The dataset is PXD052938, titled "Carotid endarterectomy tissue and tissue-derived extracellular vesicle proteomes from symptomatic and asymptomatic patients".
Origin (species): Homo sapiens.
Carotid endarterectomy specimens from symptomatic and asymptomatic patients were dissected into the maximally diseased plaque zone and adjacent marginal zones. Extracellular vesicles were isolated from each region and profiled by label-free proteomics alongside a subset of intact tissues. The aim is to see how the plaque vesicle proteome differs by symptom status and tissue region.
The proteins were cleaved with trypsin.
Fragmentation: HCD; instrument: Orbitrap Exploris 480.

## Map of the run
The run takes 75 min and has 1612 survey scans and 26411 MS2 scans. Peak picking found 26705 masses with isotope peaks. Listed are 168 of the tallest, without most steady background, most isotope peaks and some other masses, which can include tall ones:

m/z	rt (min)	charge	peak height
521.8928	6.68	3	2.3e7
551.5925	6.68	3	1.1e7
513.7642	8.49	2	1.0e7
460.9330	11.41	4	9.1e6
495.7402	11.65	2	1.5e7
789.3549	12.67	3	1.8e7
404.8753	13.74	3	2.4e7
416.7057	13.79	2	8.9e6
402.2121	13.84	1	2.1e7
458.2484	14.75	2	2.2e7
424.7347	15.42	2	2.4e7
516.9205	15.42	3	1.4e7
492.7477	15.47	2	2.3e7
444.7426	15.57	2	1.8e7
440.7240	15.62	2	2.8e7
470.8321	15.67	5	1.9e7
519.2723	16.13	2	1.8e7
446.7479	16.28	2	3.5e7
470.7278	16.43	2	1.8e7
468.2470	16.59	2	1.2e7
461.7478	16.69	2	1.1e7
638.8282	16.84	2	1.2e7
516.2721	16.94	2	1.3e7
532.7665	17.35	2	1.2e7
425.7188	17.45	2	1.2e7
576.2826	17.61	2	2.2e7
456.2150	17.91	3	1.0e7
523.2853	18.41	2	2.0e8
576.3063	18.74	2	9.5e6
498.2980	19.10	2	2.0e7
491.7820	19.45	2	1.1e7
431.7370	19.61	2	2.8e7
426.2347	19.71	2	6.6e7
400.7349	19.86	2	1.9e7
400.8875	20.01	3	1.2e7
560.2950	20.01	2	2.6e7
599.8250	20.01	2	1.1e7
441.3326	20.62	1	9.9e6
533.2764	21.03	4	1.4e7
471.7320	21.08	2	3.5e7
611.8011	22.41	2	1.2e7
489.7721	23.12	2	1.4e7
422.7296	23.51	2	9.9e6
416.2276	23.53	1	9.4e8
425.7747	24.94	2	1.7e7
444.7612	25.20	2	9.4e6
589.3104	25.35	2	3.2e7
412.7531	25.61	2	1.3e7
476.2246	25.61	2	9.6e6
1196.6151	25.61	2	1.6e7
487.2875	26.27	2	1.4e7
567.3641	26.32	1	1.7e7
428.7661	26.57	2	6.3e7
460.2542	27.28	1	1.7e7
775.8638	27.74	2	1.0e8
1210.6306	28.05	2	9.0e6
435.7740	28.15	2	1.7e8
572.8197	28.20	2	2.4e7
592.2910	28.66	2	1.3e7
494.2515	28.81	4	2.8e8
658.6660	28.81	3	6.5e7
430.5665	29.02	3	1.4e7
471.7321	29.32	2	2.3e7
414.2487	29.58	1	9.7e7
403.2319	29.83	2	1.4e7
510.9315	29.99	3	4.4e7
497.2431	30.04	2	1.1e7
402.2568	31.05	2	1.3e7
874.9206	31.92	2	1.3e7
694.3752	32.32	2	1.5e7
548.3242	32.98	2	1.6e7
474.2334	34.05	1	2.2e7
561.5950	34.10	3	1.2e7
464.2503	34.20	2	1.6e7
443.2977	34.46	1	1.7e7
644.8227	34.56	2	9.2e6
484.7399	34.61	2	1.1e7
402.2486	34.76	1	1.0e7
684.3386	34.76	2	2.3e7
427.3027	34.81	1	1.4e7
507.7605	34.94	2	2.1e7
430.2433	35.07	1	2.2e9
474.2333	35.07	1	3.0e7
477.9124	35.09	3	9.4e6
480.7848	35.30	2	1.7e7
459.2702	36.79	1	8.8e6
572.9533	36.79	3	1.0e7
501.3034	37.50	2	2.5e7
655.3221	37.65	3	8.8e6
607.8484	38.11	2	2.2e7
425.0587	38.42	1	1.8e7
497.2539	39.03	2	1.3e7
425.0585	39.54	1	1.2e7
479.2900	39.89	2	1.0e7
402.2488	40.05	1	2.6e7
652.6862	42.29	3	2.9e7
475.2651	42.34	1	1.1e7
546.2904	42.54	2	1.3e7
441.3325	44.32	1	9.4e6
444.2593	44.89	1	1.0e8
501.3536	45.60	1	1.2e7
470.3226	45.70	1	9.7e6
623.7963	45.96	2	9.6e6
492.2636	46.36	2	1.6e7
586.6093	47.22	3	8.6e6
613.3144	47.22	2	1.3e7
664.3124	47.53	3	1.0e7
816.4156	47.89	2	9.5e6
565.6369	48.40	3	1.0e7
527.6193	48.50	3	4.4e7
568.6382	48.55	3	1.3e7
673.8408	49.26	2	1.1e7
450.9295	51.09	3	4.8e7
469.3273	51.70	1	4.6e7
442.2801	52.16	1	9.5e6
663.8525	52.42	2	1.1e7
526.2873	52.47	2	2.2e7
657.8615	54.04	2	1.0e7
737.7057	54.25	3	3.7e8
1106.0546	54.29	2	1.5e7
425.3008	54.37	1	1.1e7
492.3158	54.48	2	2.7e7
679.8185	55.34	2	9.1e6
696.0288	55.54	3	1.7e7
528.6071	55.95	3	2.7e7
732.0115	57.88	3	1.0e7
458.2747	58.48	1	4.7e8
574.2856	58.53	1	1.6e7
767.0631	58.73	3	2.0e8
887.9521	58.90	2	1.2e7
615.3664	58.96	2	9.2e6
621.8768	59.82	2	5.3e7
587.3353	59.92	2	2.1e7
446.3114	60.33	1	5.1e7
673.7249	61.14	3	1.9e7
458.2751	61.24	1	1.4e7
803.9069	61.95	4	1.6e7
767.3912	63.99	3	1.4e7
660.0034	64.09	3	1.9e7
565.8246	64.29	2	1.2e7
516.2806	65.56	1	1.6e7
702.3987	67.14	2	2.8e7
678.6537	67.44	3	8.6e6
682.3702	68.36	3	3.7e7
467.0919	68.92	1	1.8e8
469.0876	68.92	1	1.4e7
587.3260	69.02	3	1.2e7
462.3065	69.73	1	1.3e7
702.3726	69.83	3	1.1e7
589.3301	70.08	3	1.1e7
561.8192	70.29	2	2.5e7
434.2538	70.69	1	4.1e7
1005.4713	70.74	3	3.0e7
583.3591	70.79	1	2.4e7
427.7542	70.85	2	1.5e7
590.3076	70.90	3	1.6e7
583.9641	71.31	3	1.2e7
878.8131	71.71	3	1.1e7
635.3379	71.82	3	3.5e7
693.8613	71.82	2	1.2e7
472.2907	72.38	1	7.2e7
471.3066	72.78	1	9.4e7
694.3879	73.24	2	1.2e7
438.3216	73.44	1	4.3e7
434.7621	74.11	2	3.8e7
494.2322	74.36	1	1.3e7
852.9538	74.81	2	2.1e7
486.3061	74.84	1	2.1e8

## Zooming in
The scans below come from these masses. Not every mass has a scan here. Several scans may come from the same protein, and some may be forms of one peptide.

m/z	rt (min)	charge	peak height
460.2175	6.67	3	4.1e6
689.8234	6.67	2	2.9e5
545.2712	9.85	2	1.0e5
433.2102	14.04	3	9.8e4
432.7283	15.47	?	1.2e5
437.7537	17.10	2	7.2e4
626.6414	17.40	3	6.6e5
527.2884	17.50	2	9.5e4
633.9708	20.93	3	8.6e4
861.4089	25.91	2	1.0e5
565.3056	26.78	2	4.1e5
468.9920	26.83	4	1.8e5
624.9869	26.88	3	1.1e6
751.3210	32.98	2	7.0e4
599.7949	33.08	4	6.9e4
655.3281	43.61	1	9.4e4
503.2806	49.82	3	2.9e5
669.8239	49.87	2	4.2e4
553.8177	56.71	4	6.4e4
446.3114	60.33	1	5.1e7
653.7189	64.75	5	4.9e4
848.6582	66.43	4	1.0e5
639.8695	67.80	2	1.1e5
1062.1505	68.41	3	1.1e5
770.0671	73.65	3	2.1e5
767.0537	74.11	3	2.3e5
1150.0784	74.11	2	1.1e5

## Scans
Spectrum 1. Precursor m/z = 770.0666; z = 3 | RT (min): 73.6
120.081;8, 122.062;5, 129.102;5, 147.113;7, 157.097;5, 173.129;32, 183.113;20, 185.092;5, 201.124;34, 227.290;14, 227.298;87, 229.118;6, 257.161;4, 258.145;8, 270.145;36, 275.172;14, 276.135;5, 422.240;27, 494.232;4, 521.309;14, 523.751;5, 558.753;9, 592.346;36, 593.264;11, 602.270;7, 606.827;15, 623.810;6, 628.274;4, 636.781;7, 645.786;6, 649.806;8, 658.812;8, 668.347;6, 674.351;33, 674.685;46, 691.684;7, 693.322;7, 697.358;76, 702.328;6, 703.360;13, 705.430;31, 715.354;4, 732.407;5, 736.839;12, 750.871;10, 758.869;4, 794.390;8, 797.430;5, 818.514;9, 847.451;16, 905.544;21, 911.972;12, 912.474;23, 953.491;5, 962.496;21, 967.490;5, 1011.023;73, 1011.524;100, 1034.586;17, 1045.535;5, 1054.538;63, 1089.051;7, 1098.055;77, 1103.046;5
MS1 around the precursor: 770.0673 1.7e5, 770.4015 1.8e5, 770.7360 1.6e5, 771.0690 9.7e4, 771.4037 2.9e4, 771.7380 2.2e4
Peptide candidates: {"ISSPTETERC(+57.02)IESLIAVFQK": "very strong"}
From: Protein S100-A11 (S100A11, P31949)
Fragment assignments: y1 = 147.113; y2 = 275.172; y3 = 422.240; y4 = 521.309; y5 = 592.346; y6 = 705.430; y7 = 818.514; y8 = 905.544; y9 = 1034.586; y12 2+ = 732.407; y14 2+ = 847.451; y15 2+ = 911.972; y16 2+ = 962.496; y17 2+ = 1011.023; y17 3+ = 674.351; y18 2+ = 1054.538; y18 3+ = 703.360; y19 2+ = 1098.055; b2 = 201.124; b12 2+ = 702.328; y1-H2O = 129.102; y2-H2O = 257.161; y2-NH3 = 258.145; y16-H2O 2+ = 953.491; y18-H2O 2+ = 1045.535; y19-H2O 2+ = 1089.051; b2-H2O = 183.113; b3-H2O = 270.145; b12-H2O 2+ = 693.322; b13-H2O 2+ = 736.839; a2 = 173.129; internal SP-CO = 157.097; internal SP = 185.092; internal FQ = 276.135; immonium F = 120.081; y17 3+ iso1 = 674.685; y15 2+ iso1 = 912.474; y17 2+ iso1 = 1011.524

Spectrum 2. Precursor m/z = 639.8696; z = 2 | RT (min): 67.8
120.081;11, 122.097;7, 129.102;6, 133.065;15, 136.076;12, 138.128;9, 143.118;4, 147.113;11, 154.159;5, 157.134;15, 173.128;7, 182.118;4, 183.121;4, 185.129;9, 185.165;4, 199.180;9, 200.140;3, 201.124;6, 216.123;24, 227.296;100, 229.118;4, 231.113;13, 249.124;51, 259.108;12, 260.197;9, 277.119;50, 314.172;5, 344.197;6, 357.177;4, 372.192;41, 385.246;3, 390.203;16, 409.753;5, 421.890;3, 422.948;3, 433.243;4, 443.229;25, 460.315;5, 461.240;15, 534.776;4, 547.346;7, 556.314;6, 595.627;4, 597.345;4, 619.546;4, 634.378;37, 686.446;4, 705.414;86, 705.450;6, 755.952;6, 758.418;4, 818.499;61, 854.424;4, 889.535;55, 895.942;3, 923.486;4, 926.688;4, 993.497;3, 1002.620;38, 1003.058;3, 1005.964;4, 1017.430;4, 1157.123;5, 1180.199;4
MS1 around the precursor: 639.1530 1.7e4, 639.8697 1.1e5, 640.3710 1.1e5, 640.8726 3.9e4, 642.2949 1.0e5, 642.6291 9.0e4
Peptide candidates: {"EFLALASSSLLK": "very strong"}
From: Nck-associated protein 1 (NCKAP1, Q9Y2A7)
Fragment assignments: y1 = 147.113; y2 = 260.197; y4 = 460.315; y5 = 547.346; y6 = 634.378; y7 = 705.414; y8 = 818.499; y8 2+ = 409.753; y9 = 889.535; y10 = 1002.620; b2 = 277.119; b3 = 390.203; b4 = 461.240; y1-H2O = 129.102; b2-H2O = 259.108; b3-H2O = 372.192; b4-H2O = 443.229; b5-H2O = 556.314; a2 = 249.124; a4 = 433.243; internal LA-CO = 157.134; internal SL-CO = 173.128; internal LA = 185.129; internal SL = 201.124; immonium F = 120.081

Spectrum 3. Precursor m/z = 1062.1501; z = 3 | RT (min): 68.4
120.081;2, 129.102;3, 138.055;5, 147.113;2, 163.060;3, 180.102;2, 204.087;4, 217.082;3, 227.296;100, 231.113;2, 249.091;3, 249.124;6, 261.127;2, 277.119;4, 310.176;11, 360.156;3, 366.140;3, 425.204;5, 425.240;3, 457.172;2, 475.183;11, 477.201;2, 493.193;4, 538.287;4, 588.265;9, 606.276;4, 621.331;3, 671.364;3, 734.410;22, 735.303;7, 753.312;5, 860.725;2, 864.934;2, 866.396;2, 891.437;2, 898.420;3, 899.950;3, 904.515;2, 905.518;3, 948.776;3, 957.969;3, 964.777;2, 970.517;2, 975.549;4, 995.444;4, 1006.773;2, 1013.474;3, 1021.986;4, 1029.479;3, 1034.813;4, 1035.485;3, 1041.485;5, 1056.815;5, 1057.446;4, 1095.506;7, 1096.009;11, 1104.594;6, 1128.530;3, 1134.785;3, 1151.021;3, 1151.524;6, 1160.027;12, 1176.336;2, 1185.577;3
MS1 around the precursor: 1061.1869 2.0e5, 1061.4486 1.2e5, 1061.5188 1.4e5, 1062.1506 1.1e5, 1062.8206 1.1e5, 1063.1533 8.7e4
Peptide candidates: {"EFTDLM(+15.99)IEM(+15.99)EDQTNDVHEAGIPVLDYK": "very strong"}
From: Plexin-B2 (PLXNB2, O15031)
Fragment assignments: y1 = 147.113; y2 = 310.176; y3 = 425.204; y4 = 538.287; y6 = 734.410; y8 = 904.515; y9 = 975.549; y10 = 1104.594; y11 2+ = 621.331; y16 2+ = 899.950; y18 2+ = 1021.986; y19 2+ = 1095.506; y20 2+ = 1160.027; b2 = 277.119; b4 = 493.193; b5 = 606.276; b6 = 753.312; b7 = 866.396; b8 = 995.444; y1-H2O = 129.102; y16-NH3 2+ = 891.437; y18-NH3 2+ = 1013.474; y20-H2O 2+ = 1151.021; y20-NH3 2+ = 1151.524; b3-H2O = 360.156; b4-H2O = 475.183; b5-H2O = 588.265; b6-H2O = 735.303; a2 = 249.124; internal TD = 217.082; internal LM(+15.99) = 261.127; internal PVLD = 425.240; internal TDLM(+15.99) = 477.201; immonium F = 120.081; y19 2+ iso1 = 1096.009

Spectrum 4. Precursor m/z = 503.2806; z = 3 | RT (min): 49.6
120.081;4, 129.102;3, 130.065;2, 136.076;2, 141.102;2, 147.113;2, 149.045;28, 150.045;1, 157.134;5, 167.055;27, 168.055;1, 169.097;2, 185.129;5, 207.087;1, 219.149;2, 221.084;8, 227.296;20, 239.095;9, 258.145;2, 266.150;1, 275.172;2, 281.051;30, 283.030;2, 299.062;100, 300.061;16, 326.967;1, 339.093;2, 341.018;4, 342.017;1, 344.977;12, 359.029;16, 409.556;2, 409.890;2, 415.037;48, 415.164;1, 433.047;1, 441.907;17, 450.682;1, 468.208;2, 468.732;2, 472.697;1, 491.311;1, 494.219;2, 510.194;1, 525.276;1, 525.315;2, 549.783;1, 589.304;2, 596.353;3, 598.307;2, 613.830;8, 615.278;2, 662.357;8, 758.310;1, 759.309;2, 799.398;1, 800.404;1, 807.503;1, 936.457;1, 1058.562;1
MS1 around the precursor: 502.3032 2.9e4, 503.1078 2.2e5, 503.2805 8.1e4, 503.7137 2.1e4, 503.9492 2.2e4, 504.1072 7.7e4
Peptide candidates: {"IAPPASDFLAHIQK": "strong"}
From: Integrin alpha-X (ITGAX, P20702)
Fragment assignments: y1 = 147.113; y2 = 275.172; y4 = 525.315; y5 = 596.353; y9 = 1058.562; y11 2+ = 613.830; y11 3+ = 409.556; y12 2+ = 662.357; y12 3+ = 441.907; b2 = 185.129; b8 = 799.398; y1-H2O = 129.102; y2-NH3 = 258.145; a2 = 157.134; immonium F = 120.081; y11 3+ iso1 = 409.890; b8 iso1 = 800.404

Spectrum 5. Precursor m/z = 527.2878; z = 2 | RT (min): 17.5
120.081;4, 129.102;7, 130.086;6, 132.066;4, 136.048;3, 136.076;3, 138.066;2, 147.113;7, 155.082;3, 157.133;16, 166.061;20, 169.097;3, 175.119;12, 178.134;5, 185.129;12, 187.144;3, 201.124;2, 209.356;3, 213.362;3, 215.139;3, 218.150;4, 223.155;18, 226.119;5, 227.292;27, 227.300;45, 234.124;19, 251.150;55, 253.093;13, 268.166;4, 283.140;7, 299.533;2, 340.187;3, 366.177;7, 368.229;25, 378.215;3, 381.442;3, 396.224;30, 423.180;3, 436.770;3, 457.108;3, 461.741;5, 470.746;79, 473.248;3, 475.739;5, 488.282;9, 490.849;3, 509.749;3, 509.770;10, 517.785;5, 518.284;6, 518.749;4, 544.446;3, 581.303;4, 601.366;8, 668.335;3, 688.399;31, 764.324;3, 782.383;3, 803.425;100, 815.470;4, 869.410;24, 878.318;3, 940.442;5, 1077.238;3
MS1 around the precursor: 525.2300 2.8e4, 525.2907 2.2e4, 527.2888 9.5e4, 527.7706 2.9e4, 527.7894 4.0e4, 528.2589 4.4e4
Peptide candidates: {"LHDSLAIER": "very strong"}
From: Signal peptidase complex subunit 2 (SPCS2, Q15005)
Fragment assignments: y1 = 175.119; y4 = 488.282; y5 = 601.366; y6 = 688.399; y7 = 803.425; y8 2+ = 470.746; b2 = 251.150; b3 = 366.177; y8-H2O 2+ = 461.741; a2 = 223.155; p-H2O 2+ = 518.284; internal LA-CO = 157.133; internal LA = 185.129; internal SL = 201.124; internal HD = 253.093

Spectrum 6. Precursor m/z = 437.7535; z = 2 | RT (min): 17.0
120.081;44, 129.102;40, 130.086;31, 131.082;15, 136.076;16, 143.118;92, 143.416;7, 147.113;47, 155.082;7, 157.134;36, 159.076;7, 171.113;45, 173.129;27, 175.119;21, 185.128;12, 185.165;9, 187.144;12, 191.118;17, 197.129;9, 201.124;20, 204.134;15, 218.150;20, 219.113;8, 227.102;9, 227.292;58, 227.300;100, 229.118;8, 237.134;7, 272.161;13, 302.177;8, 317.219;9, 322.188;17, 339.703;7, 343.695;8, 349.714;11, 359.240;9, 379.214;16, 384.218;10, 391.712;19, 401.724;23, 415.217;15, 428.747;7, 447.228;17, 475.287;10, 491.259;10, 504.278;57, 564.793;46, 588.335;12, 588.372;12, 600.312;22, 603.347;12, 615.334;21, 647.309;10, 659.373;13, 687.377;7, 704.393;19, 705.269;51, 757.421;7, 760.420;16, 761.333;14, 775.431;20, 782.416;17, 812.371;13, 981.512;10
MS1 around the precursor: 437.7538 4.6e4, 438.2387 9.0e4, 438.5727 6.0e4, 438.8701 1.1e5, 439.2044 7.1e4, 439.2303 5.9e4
Peptide candidates: {"VATVAGSAAK": "very strong"}
From: Isocitrate dehydrogenase [NAD] subunit gamma, mitochondrial (IDH3G, P51553)
Fragment assignments: y1 = 147.113; y2 = 218.150; y6 = 504.278; y7 = 603.347; y7 2+ = 302.177; y8 = 704.393; y9 = 775.431; b2 = 171.113; b3 = 272.161; y1-H2O = 129.102; y1-NH3 = 130.086; y2-NH3 = 201.124; y8-H2O 2+ = 343.695; y9-H2O = 757.421; y9-H2O 2+ = 379.214; a2 = 143.118; p-H2O 2+ = 428.747

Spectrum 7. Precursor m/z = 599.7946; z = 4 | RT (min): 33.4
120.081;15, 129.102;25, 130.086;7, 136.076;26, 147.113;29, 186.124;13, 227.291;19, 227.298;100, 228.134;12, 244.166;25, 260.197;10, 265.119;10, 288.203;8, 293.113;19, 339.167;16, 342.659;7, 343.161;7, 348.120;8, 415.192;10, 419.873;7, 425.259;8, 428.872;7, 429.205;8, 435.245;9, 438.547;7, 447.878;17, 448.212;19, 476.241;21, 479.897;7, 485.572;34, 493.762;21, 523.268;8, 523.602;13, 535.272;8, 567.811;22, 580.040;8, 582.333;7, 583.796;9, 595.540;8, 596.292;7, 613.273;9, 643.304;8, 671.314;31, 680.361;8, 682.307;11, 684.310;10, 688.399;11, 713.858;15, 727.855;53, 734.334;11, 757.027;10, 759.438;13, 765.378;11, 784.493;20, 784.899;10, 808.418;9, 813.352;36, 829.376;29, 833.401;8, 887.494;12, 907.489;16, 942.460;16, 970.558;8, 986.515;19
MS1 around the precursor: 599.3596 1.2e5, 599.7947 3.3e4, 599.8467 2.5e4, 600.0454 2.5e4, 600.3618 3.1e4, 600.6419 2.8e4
Peptide candidates: {"KEEGEAFAREHGLIFM(+15.99)ETSAK": "strong"}
From: Ras-related protein Rab-2A (RAB2A, P61019)
Fragment assignments: y1 = 147.113; y5 = 535.272; y6 = 682.307; y7 = 829.376; y7 2+ = 415.192; y8 = 942.460; b11 3+ = 428.872; b12 2+ = 671.314; b12 3+ = 447.878; b13 2+ = 727.855; b13 3+ = 485.572; b14 3+ = 523.268; y1-H2O = 129.102; y1-NH3 = 130.086; y7-CH4SO = 765.378; p-CH4SO 4+ = 583.796; p-NH3 4+ = 595.540; immonium F = 120.081; b11 3+ iso1 = 429.205; b12 3+ iso1 = 448.212; b14 3+ iso1 = 523.602

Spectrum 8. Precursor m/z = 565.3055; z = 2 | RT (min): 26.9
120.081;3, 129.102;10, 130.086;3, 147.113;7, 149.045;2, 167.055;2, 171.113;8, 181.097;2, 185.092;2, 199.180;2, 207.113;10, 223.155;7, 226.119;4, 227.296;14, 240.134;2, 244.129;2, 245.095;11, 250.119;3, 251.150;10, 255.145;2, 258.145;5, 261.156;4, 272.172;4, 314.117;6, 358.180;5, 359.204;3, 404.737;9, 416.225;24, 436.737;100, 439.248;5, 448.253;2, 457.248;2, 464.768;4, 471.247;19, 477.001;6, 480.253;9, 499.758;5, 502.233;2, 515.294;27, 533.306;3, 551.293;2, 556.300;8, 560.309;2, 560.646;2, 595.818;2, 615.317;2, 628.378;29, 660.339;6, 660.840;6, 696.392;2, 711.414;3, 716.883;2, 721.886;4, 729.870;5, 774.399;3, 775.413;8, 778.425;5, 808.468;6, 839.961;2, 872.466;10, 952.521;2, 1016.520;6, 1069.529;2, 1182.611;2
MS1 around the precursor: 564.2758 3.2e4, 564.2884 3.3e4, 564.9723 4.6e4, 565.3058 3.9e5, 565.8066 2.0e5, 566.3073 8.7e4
Peptide candidates: {"LGSPM(+15.99)IVGSPR": "very strong"}
From: Myeloid-associated differentiation marker (MYADM, Q96S97)
Fragment assignments: y2 = 272.172; y3 = 359.204; y4 = 416.225; y5 = 515.294; y6 = 628.378; y7 = 775.413; y8 = 872.466; y8 2+ = 436.737; y9 2+ = 480.253; y10 = 1016.520; b2 = 171.113; b3 = 258.145; b5 = 502.233; b6 = 615.317; y2-NH3 = 255.145; y7-CH4SO = 711.414; y8-CH4SO = 808.468; y8-CH4SO 2+ = 404.737; y9-CH4SO 2+ = 448.253; y9-H2O 2+ = 471.247; y10-CH4SO = 952.521; y10-H2O 2+ = 499.758; b3-H2O = 240.134; p-CH4SO 2+ = 533.306; p-H2O 2+ = 556.300; internal SP = 185.092; internal VGS-H2O = 226.119; internal VGS = 244.129; internal PM(+15.99) = 245.095; internal PM(+15.99)I = 358.180; internal PM(+15.99)IV = 457.248

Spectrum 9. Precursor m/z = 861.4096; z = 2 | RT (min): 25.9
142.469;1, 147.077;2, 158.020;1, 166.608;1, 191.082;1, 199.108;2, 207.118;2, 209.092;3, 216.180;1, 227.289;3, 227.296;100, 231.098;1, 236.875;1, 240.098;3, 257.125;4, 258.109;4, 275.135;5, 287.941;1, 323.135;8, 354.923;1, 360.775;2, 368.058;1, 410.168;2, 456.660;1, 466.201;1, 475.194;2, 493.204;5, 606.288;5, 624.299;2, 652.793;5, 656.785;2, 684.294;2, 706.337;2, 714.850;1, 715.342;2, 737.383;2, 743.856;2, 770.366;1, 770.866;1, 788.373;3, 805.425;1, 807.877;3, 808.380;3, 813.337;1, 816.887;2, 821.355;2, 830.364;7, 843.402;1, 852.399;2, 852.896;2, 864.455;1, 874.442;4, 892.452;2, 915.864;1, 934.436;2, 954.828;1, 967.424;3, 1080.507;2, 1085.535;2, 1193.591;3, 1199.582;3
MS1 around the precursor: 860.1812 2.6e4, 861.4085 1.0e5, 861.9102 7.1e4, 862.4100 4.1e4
Peptide candidates: {"EPNSTILHPNGGTEQGA": "strong"}
From: Plasma membrane ascorbate-dependent reductase CYBRD1 (CYBRD1, Q53TN4)
Fragment assignments: y2 = 147.077; y3 = 275.135; y9 = 830.364; y10 = 967.424; y11 = 1080.507; y12 = 1193.591; b8 = 892.452; b15 2+ = 788.373; b16 2+ = 816.887; y3-H2O = 257.125; y3-NH3 = 258.109; y9-NH3 = 813.337; b2-H2O = 209.092; b3-H2O = 323.135; b4-H2O = 410.168; b6-H2O = 624.299; b7-H2O = 737.383; b8-H2O = 874.442; b10-H2O = 1085.535; b12-H2O = 1199.582; b14-H2O 2+ = 715.342; b16-H2O 2+ = 807.877; a2 = 199.108; a8 = 864.455; p-H2O 2+ = 852.399; p-NH3 2+ = 852.896; b16-H2O 2+ iso1 = 808.380

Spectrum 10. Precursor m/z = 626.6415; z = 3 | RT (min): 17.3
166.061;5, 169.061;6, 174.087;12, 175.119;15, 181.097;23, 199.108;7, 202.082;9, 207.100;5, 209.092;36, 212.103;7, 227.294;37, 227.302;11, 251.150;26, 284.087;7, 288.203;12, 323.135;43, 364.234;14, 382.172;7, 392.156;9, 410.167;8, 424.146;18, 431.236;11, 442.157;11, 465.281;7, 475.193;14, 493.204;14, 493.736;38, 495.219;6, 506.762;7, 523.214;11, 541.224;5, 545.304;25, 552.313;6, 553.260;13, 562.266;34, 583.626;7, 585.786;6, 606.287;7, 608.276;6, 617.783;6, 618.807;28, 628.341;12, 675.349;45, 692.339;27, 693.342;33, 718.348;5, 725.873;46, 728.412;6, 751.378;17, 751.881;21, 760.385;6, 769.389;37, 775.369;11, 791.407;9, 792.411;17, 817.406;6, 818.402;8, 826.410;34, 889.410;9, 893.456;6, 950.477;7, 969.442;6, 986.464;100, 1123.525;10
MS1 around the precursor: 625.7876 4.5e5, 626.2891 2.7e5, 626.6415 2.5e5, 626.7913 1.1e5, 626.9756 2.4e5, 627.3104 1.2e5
Against scan 9, this peptide measures about 156.10 Da heavier. Moved by the same mass: scan 9's y3 to 431.236 (y4 here), y9 to 986.464 (y10 here), y10 to 1123.525 (y11 here).
Peptide candidates: {"EPNSTILHPNGGTEQGAR": "very strong"}
From: Plasma membrane ascorbate-dependent reductase CYBRD1 (CYBRD1, Q53TN4)
Fragment assignments: y1 = 175.119; y4 = 431.236; y7 = 718.348; y8 = 775.369; y9 = 889.410; y10 = 986.464; y10 2+ = 493.736; y11 = 1123.525; y11 2+ = 562.266; y12 2+ = 618.807; y13 2+ = 675.349; y14 2+ = 725.873; y15 2+ = 769.389; y16 2+ = 826.410; y17 3+ = 583.626; y10-NH3 = 969.442; y11-H2O 2+ = 553.260; y15-H2O 2+ = 760.385; y16-H2O 2+ = 817.406; b2-H2O = 209.092; b3-H2O = 323.135; b4-H2O = 410.167; a2 = 199.108; internal NS-CO = 174.087; internal NS = 202.082; internal PN = 212.103; internal LH = 251.150; internal ILH = 364.234; internal TILH = 465.281

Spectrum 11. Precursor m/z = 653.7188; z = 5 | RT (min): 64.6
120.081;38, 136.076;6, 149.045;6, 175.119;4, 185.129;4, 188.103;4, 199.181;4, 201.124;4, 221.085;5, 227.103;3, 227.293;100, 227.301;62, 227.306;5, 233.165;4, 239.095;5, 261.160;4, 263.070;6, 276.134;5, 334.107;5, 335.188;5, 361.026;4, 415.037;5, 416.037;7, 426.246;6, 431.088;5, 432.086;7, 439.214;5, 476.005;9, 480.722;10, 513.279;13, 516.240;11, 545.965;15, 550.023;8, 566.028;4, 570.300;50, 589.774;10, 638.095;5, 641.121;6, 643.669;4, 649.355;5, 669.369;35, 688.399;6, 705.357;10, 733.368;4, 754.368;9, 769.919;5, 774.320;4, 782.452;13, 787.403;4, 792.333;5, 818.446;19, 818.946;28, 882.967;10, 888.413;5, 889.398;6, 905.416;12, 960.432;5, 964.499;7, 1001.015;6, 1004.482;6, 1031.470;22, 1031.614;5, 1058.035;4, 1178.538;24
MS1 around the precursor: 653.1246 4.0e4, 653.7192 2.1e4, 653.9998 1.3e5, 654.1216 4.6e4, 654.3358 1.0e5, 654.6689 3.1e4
Peptide candidates: {"FFDHSGTLVM(+15.99)DAYEPEISRLHDSLAIER": "strong"}
From: Signal peptidase complex subunit 2 (SPCS2, Q15005)
Fragment assignments: y1 = 175.119; y6 = 688.399; y13 2+ = 769.919; y14 2+ = 818.446; y14 3+ = 545.965; y15 2+ = 882.967; y16 2+ = 964.499; y18 3+ = 705.357; y19 3+ = 754.368; b7 = 792.333; b8 = 905.416; b9 = 1004.482; b7-H2O = 774.320; internal M(+15.99)DA = 334.107; immonium F = 120.081; immonium Y = 136.076; y14 2+ iso1 = 818.946

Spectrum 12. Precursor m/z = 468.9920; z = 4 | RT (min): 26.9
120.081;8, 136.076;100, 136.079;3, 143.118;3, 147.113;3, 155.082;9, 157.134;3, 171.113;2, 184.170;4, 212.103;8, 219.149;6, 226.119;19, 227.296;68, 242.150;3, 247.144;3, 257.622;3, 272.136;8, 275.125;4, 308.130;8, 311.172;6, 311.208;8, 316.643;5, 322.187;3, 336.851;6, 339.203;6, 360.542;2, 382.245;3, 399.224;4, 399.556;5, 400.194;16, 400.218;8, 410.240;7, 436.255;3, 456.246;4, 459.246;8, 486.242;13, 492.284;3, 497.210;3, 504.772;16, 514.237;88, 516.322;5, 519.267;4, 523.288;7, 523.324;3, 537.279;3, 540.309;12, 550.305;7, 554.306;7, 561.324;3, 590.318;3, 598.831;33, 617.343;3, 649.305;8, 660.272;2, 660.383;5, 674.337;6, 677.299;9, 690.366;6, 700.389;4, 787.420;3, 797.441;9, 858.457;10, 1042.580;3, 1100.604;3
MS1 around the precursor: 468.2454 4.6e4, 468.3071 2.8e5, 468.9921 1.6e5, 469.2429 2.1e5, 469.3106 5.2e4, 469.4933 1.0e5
Peptide candidates: {"RDQNYPGAIAIHHPNVA": "very strong"}
From: Protease 1 (P15636, Achromobacter lyticus), a common contaminant
Fragment assignments: y4 = 400.218; y5 = 537.279; y6 = 674.337; y7 = 787.420; y8 = 858.457; y10 = 1042.580; y11 2+ = 550.305; y12 2+ = 598.831; y12 3+ = 399.556; b2 = 272.136; b3 = 400.194; b4 = 514.237; b4 2+ = 257.622; b5 = 677.299; y2-H2O = 171.113; y12-NH3 2+ = 590.318; b4-NH3 = 497.210; b5-NH3 = 660.272; a4 = 486.242; a5 = 649.305; internal PG = 155.082; internal PN = 212.103; internal PGA = 226.119; internal GAI = 242.150; internal HH = 275.125; internal PNV = 311.172; internal AIH = 322.187; internal PGAI = 339.203; internal PGAIA = 410.240; internal AIHH = 459.246; internal PGAIAI = 523.324; immonium Y = 136.076

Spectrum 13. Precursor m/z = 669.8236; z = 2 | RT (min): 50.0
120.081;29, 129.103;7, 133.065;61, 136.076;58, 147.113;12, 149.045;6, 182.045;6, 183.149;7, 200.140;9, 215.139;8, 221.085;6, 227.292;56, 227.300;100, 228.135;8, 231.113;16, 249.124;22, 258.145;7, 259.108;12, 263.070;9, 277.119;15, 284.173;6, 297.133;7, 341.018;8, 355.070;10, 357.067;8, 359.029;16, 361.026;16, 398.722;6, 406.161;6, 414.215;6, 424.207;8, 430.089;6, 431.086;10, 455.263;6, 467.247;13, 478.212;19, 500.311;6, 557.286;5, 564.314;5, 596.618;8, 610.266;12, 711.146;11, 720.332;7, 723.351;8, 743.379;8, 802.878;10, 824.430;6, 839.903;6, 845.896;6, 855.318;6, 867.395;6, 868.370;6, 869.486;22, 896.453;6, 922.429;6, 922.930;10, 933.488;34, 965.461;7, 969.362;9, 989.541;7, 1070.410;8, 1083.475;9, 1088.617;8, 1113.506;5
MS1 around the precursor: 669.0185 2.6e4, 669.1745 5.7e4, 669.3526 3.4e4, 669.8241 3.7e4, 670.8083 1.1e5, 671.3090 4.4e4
Peptide candidates: {"EFEPLLNWM(+31.99)K": "weak", "EFEPLLNW(+31.99)MK": "very weak"}
Too few site-determining ions to place the modification firmly.
From: Endoplasmin (HSP90B1, P14625)
Fragment assignments, taking the likeliest candidate: y1 = 147.113; y4 = 610.266; y5 = 723.351; y7 = 933.488; y7 2+ = 467.247; b2 = 277.119; b3 = 406.161; y1-H2O = 129.103; y3-H2O = 478.212; b2-H2O = 259.108; a2 = 249.124; immonium F = 120.081

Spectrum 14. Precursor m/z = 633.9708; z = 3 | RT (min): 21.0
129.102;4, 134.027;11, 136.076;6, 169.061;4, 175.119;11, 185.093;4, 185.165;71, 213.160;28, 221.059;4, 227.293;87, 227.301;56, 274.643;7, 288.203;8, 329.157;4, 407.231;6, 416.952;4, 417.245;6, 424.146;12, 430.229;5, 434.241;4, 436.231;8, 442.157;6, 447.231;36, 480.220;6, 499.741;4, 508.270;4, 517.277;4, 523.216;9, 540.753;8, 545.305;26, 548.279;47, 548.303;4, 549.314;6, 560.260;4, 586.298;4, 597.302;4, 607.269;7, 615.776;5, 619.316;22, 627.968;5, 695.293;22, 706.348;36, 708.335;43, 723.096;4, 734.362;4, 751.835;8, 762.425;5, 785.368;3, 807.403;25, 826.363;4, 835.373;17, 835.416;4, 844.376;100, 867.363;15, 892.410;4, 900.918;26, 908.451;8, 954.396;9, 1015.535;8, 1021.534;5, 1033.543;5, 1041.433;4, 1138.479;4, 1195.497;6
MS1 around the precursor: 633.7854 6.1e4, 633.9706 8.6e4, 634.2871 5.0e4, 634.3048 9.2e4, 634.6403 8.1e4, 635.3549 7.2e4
Peptide candidates: no reliable match

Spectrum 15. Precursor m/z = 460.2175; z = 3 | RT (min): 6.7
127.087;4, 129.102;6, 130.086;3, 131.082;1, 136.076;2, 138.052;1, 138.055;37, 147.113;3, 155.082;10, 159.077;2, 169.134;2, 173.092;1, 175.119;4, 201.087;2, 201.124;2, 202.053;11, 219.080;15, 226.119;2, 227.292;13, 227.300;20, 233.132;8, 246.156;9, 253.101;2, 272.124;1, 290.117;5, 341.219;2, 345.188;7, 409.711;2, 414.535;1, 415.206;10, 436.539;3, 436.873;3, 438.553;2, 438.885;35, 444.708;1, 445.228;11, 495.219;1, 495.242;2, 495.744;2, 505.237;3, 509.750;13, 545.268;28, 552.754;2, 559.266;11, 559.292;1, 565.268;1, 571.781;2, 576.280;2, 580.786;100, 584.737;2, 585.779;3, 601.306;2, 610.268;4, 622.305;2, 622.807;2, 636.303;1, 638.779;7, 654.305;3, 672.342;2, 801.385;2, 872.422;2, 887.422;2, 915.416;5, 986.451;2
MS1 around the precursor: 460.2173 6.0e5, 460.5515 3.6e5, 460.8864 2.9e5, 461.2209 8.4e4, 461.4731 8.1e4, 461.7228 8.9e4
Peptide candidates: {"AM(+15.99)AAEAEASREAR": "very strong"}
From: Stomatin (STOM, P27105)
Fragment assignments: y1 = 175.119; y2 = 246.156; y6 2+ = 345.188; y7 2+ = 409.711; y8 2+ = 445.228; y9 2+ = 509.750; y10 2+ = 545.268; y11 2+ = 580.786; y12 2+ = 654.305; y12 3+ = 436.539; b2 = 219.080; b3 = 290.117; y5-NH3 = 601.306; y6-NH3 = 672.342; y7-NH3 = 801.385; y8-NH3 = 872.422; y11-H2O 2+ = 571.781; y12-CH4SO 2+ = 622.305; b2-CH4SO = 155.082; b3-CH4SO = 226.119; p-CH4SO 3+ = 438.885; internal AS-CO = 131.082; internal AS = 159.077; internal AE-CO = 173.092; internal AE = 201.087; internal AAE = 272.124; y12 3+ iso1 = 436.873; y12-CH4SO 2+ iso1 = 622.807

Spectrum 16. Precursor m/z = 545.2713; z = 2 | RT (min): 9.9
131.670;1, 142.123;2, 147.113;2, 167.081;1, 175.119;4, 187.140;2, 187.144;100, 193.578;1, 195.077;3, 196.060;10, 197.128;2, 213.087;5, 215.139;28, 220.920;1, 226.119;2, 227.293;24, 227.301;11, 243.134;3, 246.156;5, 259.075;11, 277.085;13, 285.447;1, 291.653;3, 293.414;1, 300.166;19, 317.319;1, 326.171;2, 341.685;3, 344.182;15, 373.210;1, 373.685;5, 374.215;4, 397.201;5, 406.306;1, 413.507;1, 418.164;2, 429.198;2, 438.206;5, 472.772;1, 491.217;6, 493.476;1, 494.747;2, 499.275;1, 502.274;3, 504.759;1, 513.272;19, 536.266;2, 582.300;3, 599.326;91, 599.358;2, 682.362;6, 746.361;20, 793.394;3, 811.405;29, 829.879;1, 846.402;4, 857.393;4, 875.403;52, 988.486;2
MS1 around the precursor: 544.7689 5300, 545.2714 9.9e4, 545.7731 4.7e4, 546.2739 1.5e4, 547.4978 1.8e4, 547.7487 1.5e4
Peptide candidates: {"TIEM(+15.99)PQQAR": "very strong"}
From: Phospholamban (PLN, P26678)
Fragment assignments: y1 = 175.119; y2 = 246.156; y3 = 374.215; y4 = 502.274; y5 = 599.326; y5 2+ = 300.166; y6 = 746.361; y6 2+ = 373.685; y7 = 875.403; y7 2+ = 438.206; y8 = 988.486; y8 2+ = 494.747; b2 = 215.139; b3 = 344.182; b4 = 491.217; y5-NH3 = 582.300; y5-NH3 2+ = 291.653; y6-CH4SO = 682.362; y6-CH4SO 2+ = 341.685; y7-CH4SO = 811.405; y7-H2O = 857.393; y7-H2O 2+ = 429.198; b2-H2O = 197.128; b3-H2O = 326.171; a2 = 187.144; p-CH4SO 2+ = 513.272; p-H2O 2+ = 536.266; internal PQ = 226.119; internal IE = 243.134; internal EM(+15.99)-H2O = 259.075; internal EM(+15.99) = 277.085

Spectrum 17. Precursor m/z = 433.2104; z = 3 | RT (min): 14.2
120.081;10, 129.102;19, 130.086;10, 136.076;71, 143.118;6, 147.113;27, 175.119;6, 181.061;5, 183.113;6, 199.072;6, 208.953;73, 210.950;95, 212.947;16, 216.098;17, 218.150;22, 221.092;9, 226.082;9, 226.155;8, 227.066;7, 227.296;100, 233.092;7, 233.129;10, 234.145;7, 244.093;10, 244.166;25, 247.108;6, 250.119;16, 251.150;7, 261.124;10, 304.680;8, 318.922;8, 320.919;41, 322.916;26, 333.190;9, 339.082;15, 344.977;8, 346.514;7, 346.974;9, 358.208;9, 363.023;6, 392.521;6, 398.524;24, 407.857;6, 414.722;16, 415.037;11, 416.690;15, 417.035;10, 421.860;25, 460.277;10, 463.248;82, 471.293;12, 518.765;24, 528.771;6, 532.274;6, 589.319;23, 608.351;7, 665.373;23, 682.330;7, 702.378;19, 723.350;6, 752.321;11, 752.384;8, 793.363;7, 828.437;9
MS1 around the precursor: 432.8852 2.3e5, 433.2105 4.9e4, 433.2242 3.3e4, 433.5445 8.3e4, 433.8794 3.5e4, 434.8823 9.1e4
Peptide candidates: {"NEEPYGHLNPK": "very strong"}
From: Phosphatidylinositol 4-kinase type 2-alpha (PI4K2A, Q9BTU6)
Fragment assignments: y1 = 147.113; y2 = 244.166; y3 = 358.208; y4 = 471.293; y5 = 608.351; y5 2+ = 304.680; y6 = 665.373; y6 2+ = 333.190; y7 = 828.437; y7 2+ = 414.722; y8 2+ = 463.248; b2 = 244.093; y1-H2O = 129.102; y1-NH3 = 130.086; y2-H2O = 226.155; y9-H2O 2+ = 518.765; b2-H2O = 226.082; b2-NH3 = 227.066; a2 = 216.098; internal PYGHLN = 682.330; immonium Y = 136.076

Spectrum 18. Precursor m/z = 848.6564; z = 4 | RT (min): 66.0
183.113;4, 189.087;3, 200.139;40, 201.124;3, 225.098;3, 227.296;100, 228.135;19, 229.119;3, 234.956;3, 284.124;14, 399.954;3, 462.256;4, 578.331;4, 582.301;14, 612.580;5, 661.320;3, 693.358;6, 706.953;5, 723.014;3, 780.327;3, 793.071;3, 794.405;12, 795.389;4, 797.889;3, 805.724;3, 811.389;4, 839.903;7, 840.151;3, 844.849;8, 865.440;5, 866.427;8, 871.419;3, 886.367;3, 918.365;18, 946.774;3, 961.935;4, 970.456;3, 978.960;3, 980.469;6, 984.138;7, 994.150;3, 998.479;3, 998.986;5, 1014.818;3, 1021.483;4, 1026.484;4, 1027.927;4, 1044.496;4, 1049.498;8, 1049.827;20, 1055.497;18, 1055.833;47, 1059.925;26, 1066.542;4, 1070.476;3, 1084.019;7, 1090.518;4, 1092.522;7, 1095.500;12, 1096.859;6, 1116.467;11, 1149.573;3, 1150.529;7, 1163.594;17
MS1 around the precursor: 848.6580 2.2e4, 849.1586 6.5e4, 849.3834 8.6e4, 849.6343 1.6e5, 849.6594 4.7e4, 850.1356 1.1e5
Peptide candidates: {"NLSQILSDREEIAHNM(+15.99)QSTLDDATDAW(+3.99)GIK": "very weak"}
From: Stomatin (STOM, P27105), if the peptide is right
Fragment assignments: y5 = 578.331; y6 = 693.358; y7 = 794.405; y8 = 865.440; y9 = 980.469; y10 = 1095.500; y17 2+ = 961.935; y27 3+ = 1026.484; y28 3+ = 1055.497; b2 = 228.135; b17 2+ = 998.479; b19 2+ = 1092.522; b19-NH3 2+ = 1084.019; a2 = 200.139; b17 2+ iso1 = 998.986; y28 3+ iso1 = 1055.833

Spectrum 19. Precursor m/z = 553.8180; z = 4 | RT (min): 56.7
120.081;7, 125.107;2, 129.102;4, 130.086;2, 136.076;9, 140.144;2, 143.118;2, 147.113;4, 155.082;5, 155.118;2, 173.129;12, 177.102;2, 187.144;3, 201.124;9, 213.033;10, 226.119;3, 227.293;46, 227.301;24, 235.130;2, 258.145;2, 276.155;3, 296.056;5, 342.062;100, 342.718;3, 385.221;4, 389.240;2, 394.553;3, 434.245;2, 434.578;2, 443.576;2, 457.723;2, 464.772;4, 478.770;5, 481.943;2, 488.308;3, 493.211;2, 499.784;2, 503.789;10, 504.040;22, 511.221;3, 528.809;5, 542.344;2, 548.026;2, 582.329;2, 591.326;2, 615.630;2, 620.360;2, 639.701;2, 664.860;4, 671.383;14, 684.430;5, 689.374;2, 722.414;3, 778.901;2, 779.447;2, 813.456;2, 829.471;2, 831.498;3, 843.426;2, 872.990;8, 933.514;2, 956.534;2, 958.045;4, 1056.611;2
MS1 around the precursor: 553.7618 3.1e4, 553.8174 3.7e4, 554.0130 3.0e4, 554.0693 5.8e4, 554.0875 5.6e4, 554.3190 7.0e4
Peptide candidates: {"LSPGISTIHLHPQFPVVIEK": "very strong"}
From: Latent-transforming growth factor beta-binding protein 1 (LTBP1, Q14766)
Fragment assignments: y1 = 147.113; y2 = 276.155; y3 = 389.240; y4 = 488.308; y6 = 684.430; y6 2+ = 342.718; y7 = 831.498; y9 = 1056.611; y9 2+ = 528.809; y12 2+ = 722.414; y12 3+ = 481.943; y14 2+ = 829.471; y15 2+ = 872.990; y15 3+ = 582.329; y17 2+ = 958.045; y18 3+ = 671.383; y18 4+ = 503.789; b2 = 201.124; y1-H2O = 129.102; y1-NH3 = 130.086; y2-H2O = 258.145; a2 = 173.129; immonium F = 120.081; y18 4+ iso1 = 504.040

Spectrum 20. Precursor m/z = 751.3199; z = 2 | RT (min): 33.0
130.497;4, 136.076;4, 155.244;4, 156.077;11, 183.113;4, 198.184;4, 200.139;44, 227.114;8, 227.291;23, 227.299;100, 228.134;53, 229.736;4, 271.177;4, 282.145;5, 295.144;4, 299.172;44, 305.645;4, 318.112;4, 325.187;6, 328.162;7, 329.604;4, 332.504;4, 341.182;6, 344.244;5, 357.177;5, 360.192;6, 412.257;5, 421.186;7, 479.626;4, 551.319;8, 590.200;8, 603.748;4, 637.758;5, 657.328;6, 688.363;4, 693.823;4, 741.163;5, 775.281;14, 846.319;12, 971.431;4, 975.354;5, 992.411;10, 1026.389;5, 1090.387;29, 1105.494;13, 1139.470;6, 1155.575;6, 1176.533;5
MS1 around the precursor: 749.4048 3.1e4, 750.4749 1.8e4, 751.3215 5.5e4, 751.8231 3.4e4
Peptide candidates: {"NLALDEAGQRST(+79.97)M(+15.99)": "moderate", "NLALDEAGQRS(+79.97)TM(+15.99)": "very weak"}
Too few site-determining ions to place the modification firmly.
From: Plasma membrane ascorbate-dependent reductase CYBRD1 (CYBRD1, Q53TN4)
Fragment assignments, taking the likeliest candidate: y4 = 590.200; y6 = 775.281; y7 = 846.319; y8 = 975.354; y9 = 1090.387; y11 2+ = 637.758; b2 = 228.134; b3 = 299.172; b4 = 412.257; b11 = 1155.575; y9-H3PO4 = 992.411; y9-CH4SO = 1026.389; y10-H3PO4 = 1105.494; y10-CH4SO = 1139.470; y11-H3PO4 = 1176.533; b3-NH3 = 282.145; a2 = 200.139; a3 = 271.177

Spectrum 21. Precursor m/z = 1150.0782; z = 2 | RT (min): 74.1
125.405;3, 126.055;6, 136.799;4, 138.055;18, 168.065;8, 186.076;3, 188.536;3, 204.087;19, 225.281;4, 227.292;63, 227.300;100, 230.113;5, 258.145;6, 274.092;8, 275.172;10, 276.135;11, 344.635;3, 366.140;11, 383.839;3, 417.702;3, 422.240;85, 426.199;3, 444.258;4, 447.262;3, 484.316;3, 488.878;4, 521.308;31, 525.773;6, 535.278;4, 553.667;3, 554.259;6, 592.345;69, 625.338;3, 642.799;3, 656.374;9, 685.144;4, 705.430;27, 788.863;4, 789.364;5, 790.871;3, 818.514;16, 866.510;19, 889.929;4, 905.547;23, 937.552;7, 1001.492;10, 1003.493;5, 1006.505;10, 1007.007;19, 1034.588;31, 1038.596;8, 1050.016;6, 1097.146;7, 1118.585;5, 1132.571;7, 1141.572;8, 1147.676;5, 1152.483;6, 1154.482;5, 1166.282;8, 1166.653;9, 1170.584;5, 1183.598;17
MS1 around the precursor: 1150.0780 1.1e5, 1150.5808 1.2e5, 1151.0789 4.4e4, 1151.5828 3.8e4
Against scan 1, this peptide measures about 9.04 Da lighter. Recurring here: that scan's y2, y3, y4, y5, y6, y7, y8 and y9. Moved by the same mass, divided by the ion's charge: scan 1's y17 2+ to 1006.505, y18 2+ to 1050.016.
Peptide candidates: {"ISSPTETERC(+47.98)IESLIAVFQK": "strong"}
From: Protein S100-A11 (S100A11, P31949)
Fragment assignments: y2 = 275.172; y3 = 422.240; y4 = 521.308; y5 = 592.345; y6 = 705.430; y7 = 818.514; y8 = 905.547; y9 = 1034.588; y10 = 1147.676; y17 2+ = 1006.505; y18 2+ = 1050.016; b9 = 1001.492; b10 = 1152.483; b16 2+ = 889.929; y2-NH3 = 258.145; b14-H2O 2+ = 788.863; p-NH3 2+ = 1141.572; internal FQ = 276.135; b14-H2O 2+ iso1 = 789.364; y17 2+ iso1 = 1007.007

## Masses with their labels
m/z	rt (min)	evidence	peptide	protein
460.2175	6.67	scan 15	AM(+15.99)AAEAEASREAR	STOM
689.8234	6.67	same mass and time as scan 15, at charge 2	AM(+15.99)AAEAEASREAR	STOM
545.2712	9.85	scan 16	TIEM(+15.99)PQQAR	PLN
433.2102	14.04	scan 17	NEEPYGHLNPK	PI4K2A
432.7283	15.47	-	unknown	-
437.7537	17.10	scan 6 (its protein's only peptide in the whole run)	VATVAGSAAK	IDH3G (rests on one peptide)
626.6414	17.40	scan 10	EPNSTILHPNGGTEQGAR	CYBRD1
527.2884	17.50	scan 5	LHDSLAIER	SPCS2
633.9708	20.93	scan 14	unknown	-
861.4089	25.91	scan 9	EPNSTILHPNGGTEQGA	CYBRD1
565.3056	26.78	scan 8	LGSPM(+15.99)IVGSPR	MYADM
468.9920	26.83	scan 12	RDQNYPGAIAIHHPNVA	Protease 1 (P15636) of Achromobacter lyticus, a contaminant
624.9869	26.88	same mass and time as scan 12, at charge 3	RDQNYPGAIAIHHPNVA	Protease 1 (P15636) of Achromobacter lyticus, a contaminant
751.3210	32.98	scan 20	NLALDEAGQRST(+79.97)M(+15.99) (site uncertain)	CYBRD1
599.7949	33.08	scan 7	KEEGEAFAREHGLIFM(+15.99)ETSAK	RAB2A
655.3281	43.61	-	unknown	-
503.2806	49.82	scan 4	IAPPASDFLAHIQK	ITGAX
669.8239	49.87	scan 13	EFEPLLNWM(+31.99)K (site uncertain)	HSP90B1
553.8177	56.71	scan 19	LSPGISTIHLHPQFPVVIEK	LTBP1
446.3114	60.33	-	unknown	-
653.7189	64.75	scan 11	FFDHSGTLVM(+15.99)DAYEPEISRLHDSLAIER	SPCS2
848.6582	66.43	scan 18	NLSQILSDREEIAHNM(+15.99)QSTLDDATDAW(+3.99)GIK (only a guess)	STOM, if the peptide is right
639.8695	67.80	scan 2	EFLALASSSLLK	NCKAP1
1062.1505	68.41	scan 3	EFTDLM(+15.99)IEM(+15.99)EDQTNDVHEAGIPVLDYK	PLXNB2
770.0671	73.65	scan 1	ISSPTETERC(+57.02)IESLIAVFQK	S100A11
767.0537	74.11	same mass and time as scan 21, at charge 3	ISSPTETERC(+47.98)IESLIAVFQK	S100A11
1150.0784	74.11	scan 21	ISSPTETERC(+47.98)IESLIAVFQK	S100A11

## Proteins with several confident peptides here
- Scans 5 and 11: 2 peptides of Signal peptidase complex subunit 2 (SPCS2, Q15005). These scans cover residues 196-223 of its 226 residues.
- Scans 9, 10 and 20: 3 peptides of Plasma membrane ascorbate-dependent reductase CYBRD1 (CYBRD1, Q53TN4). These scans cover residues 229-246 and 274-286 of its 286 residues.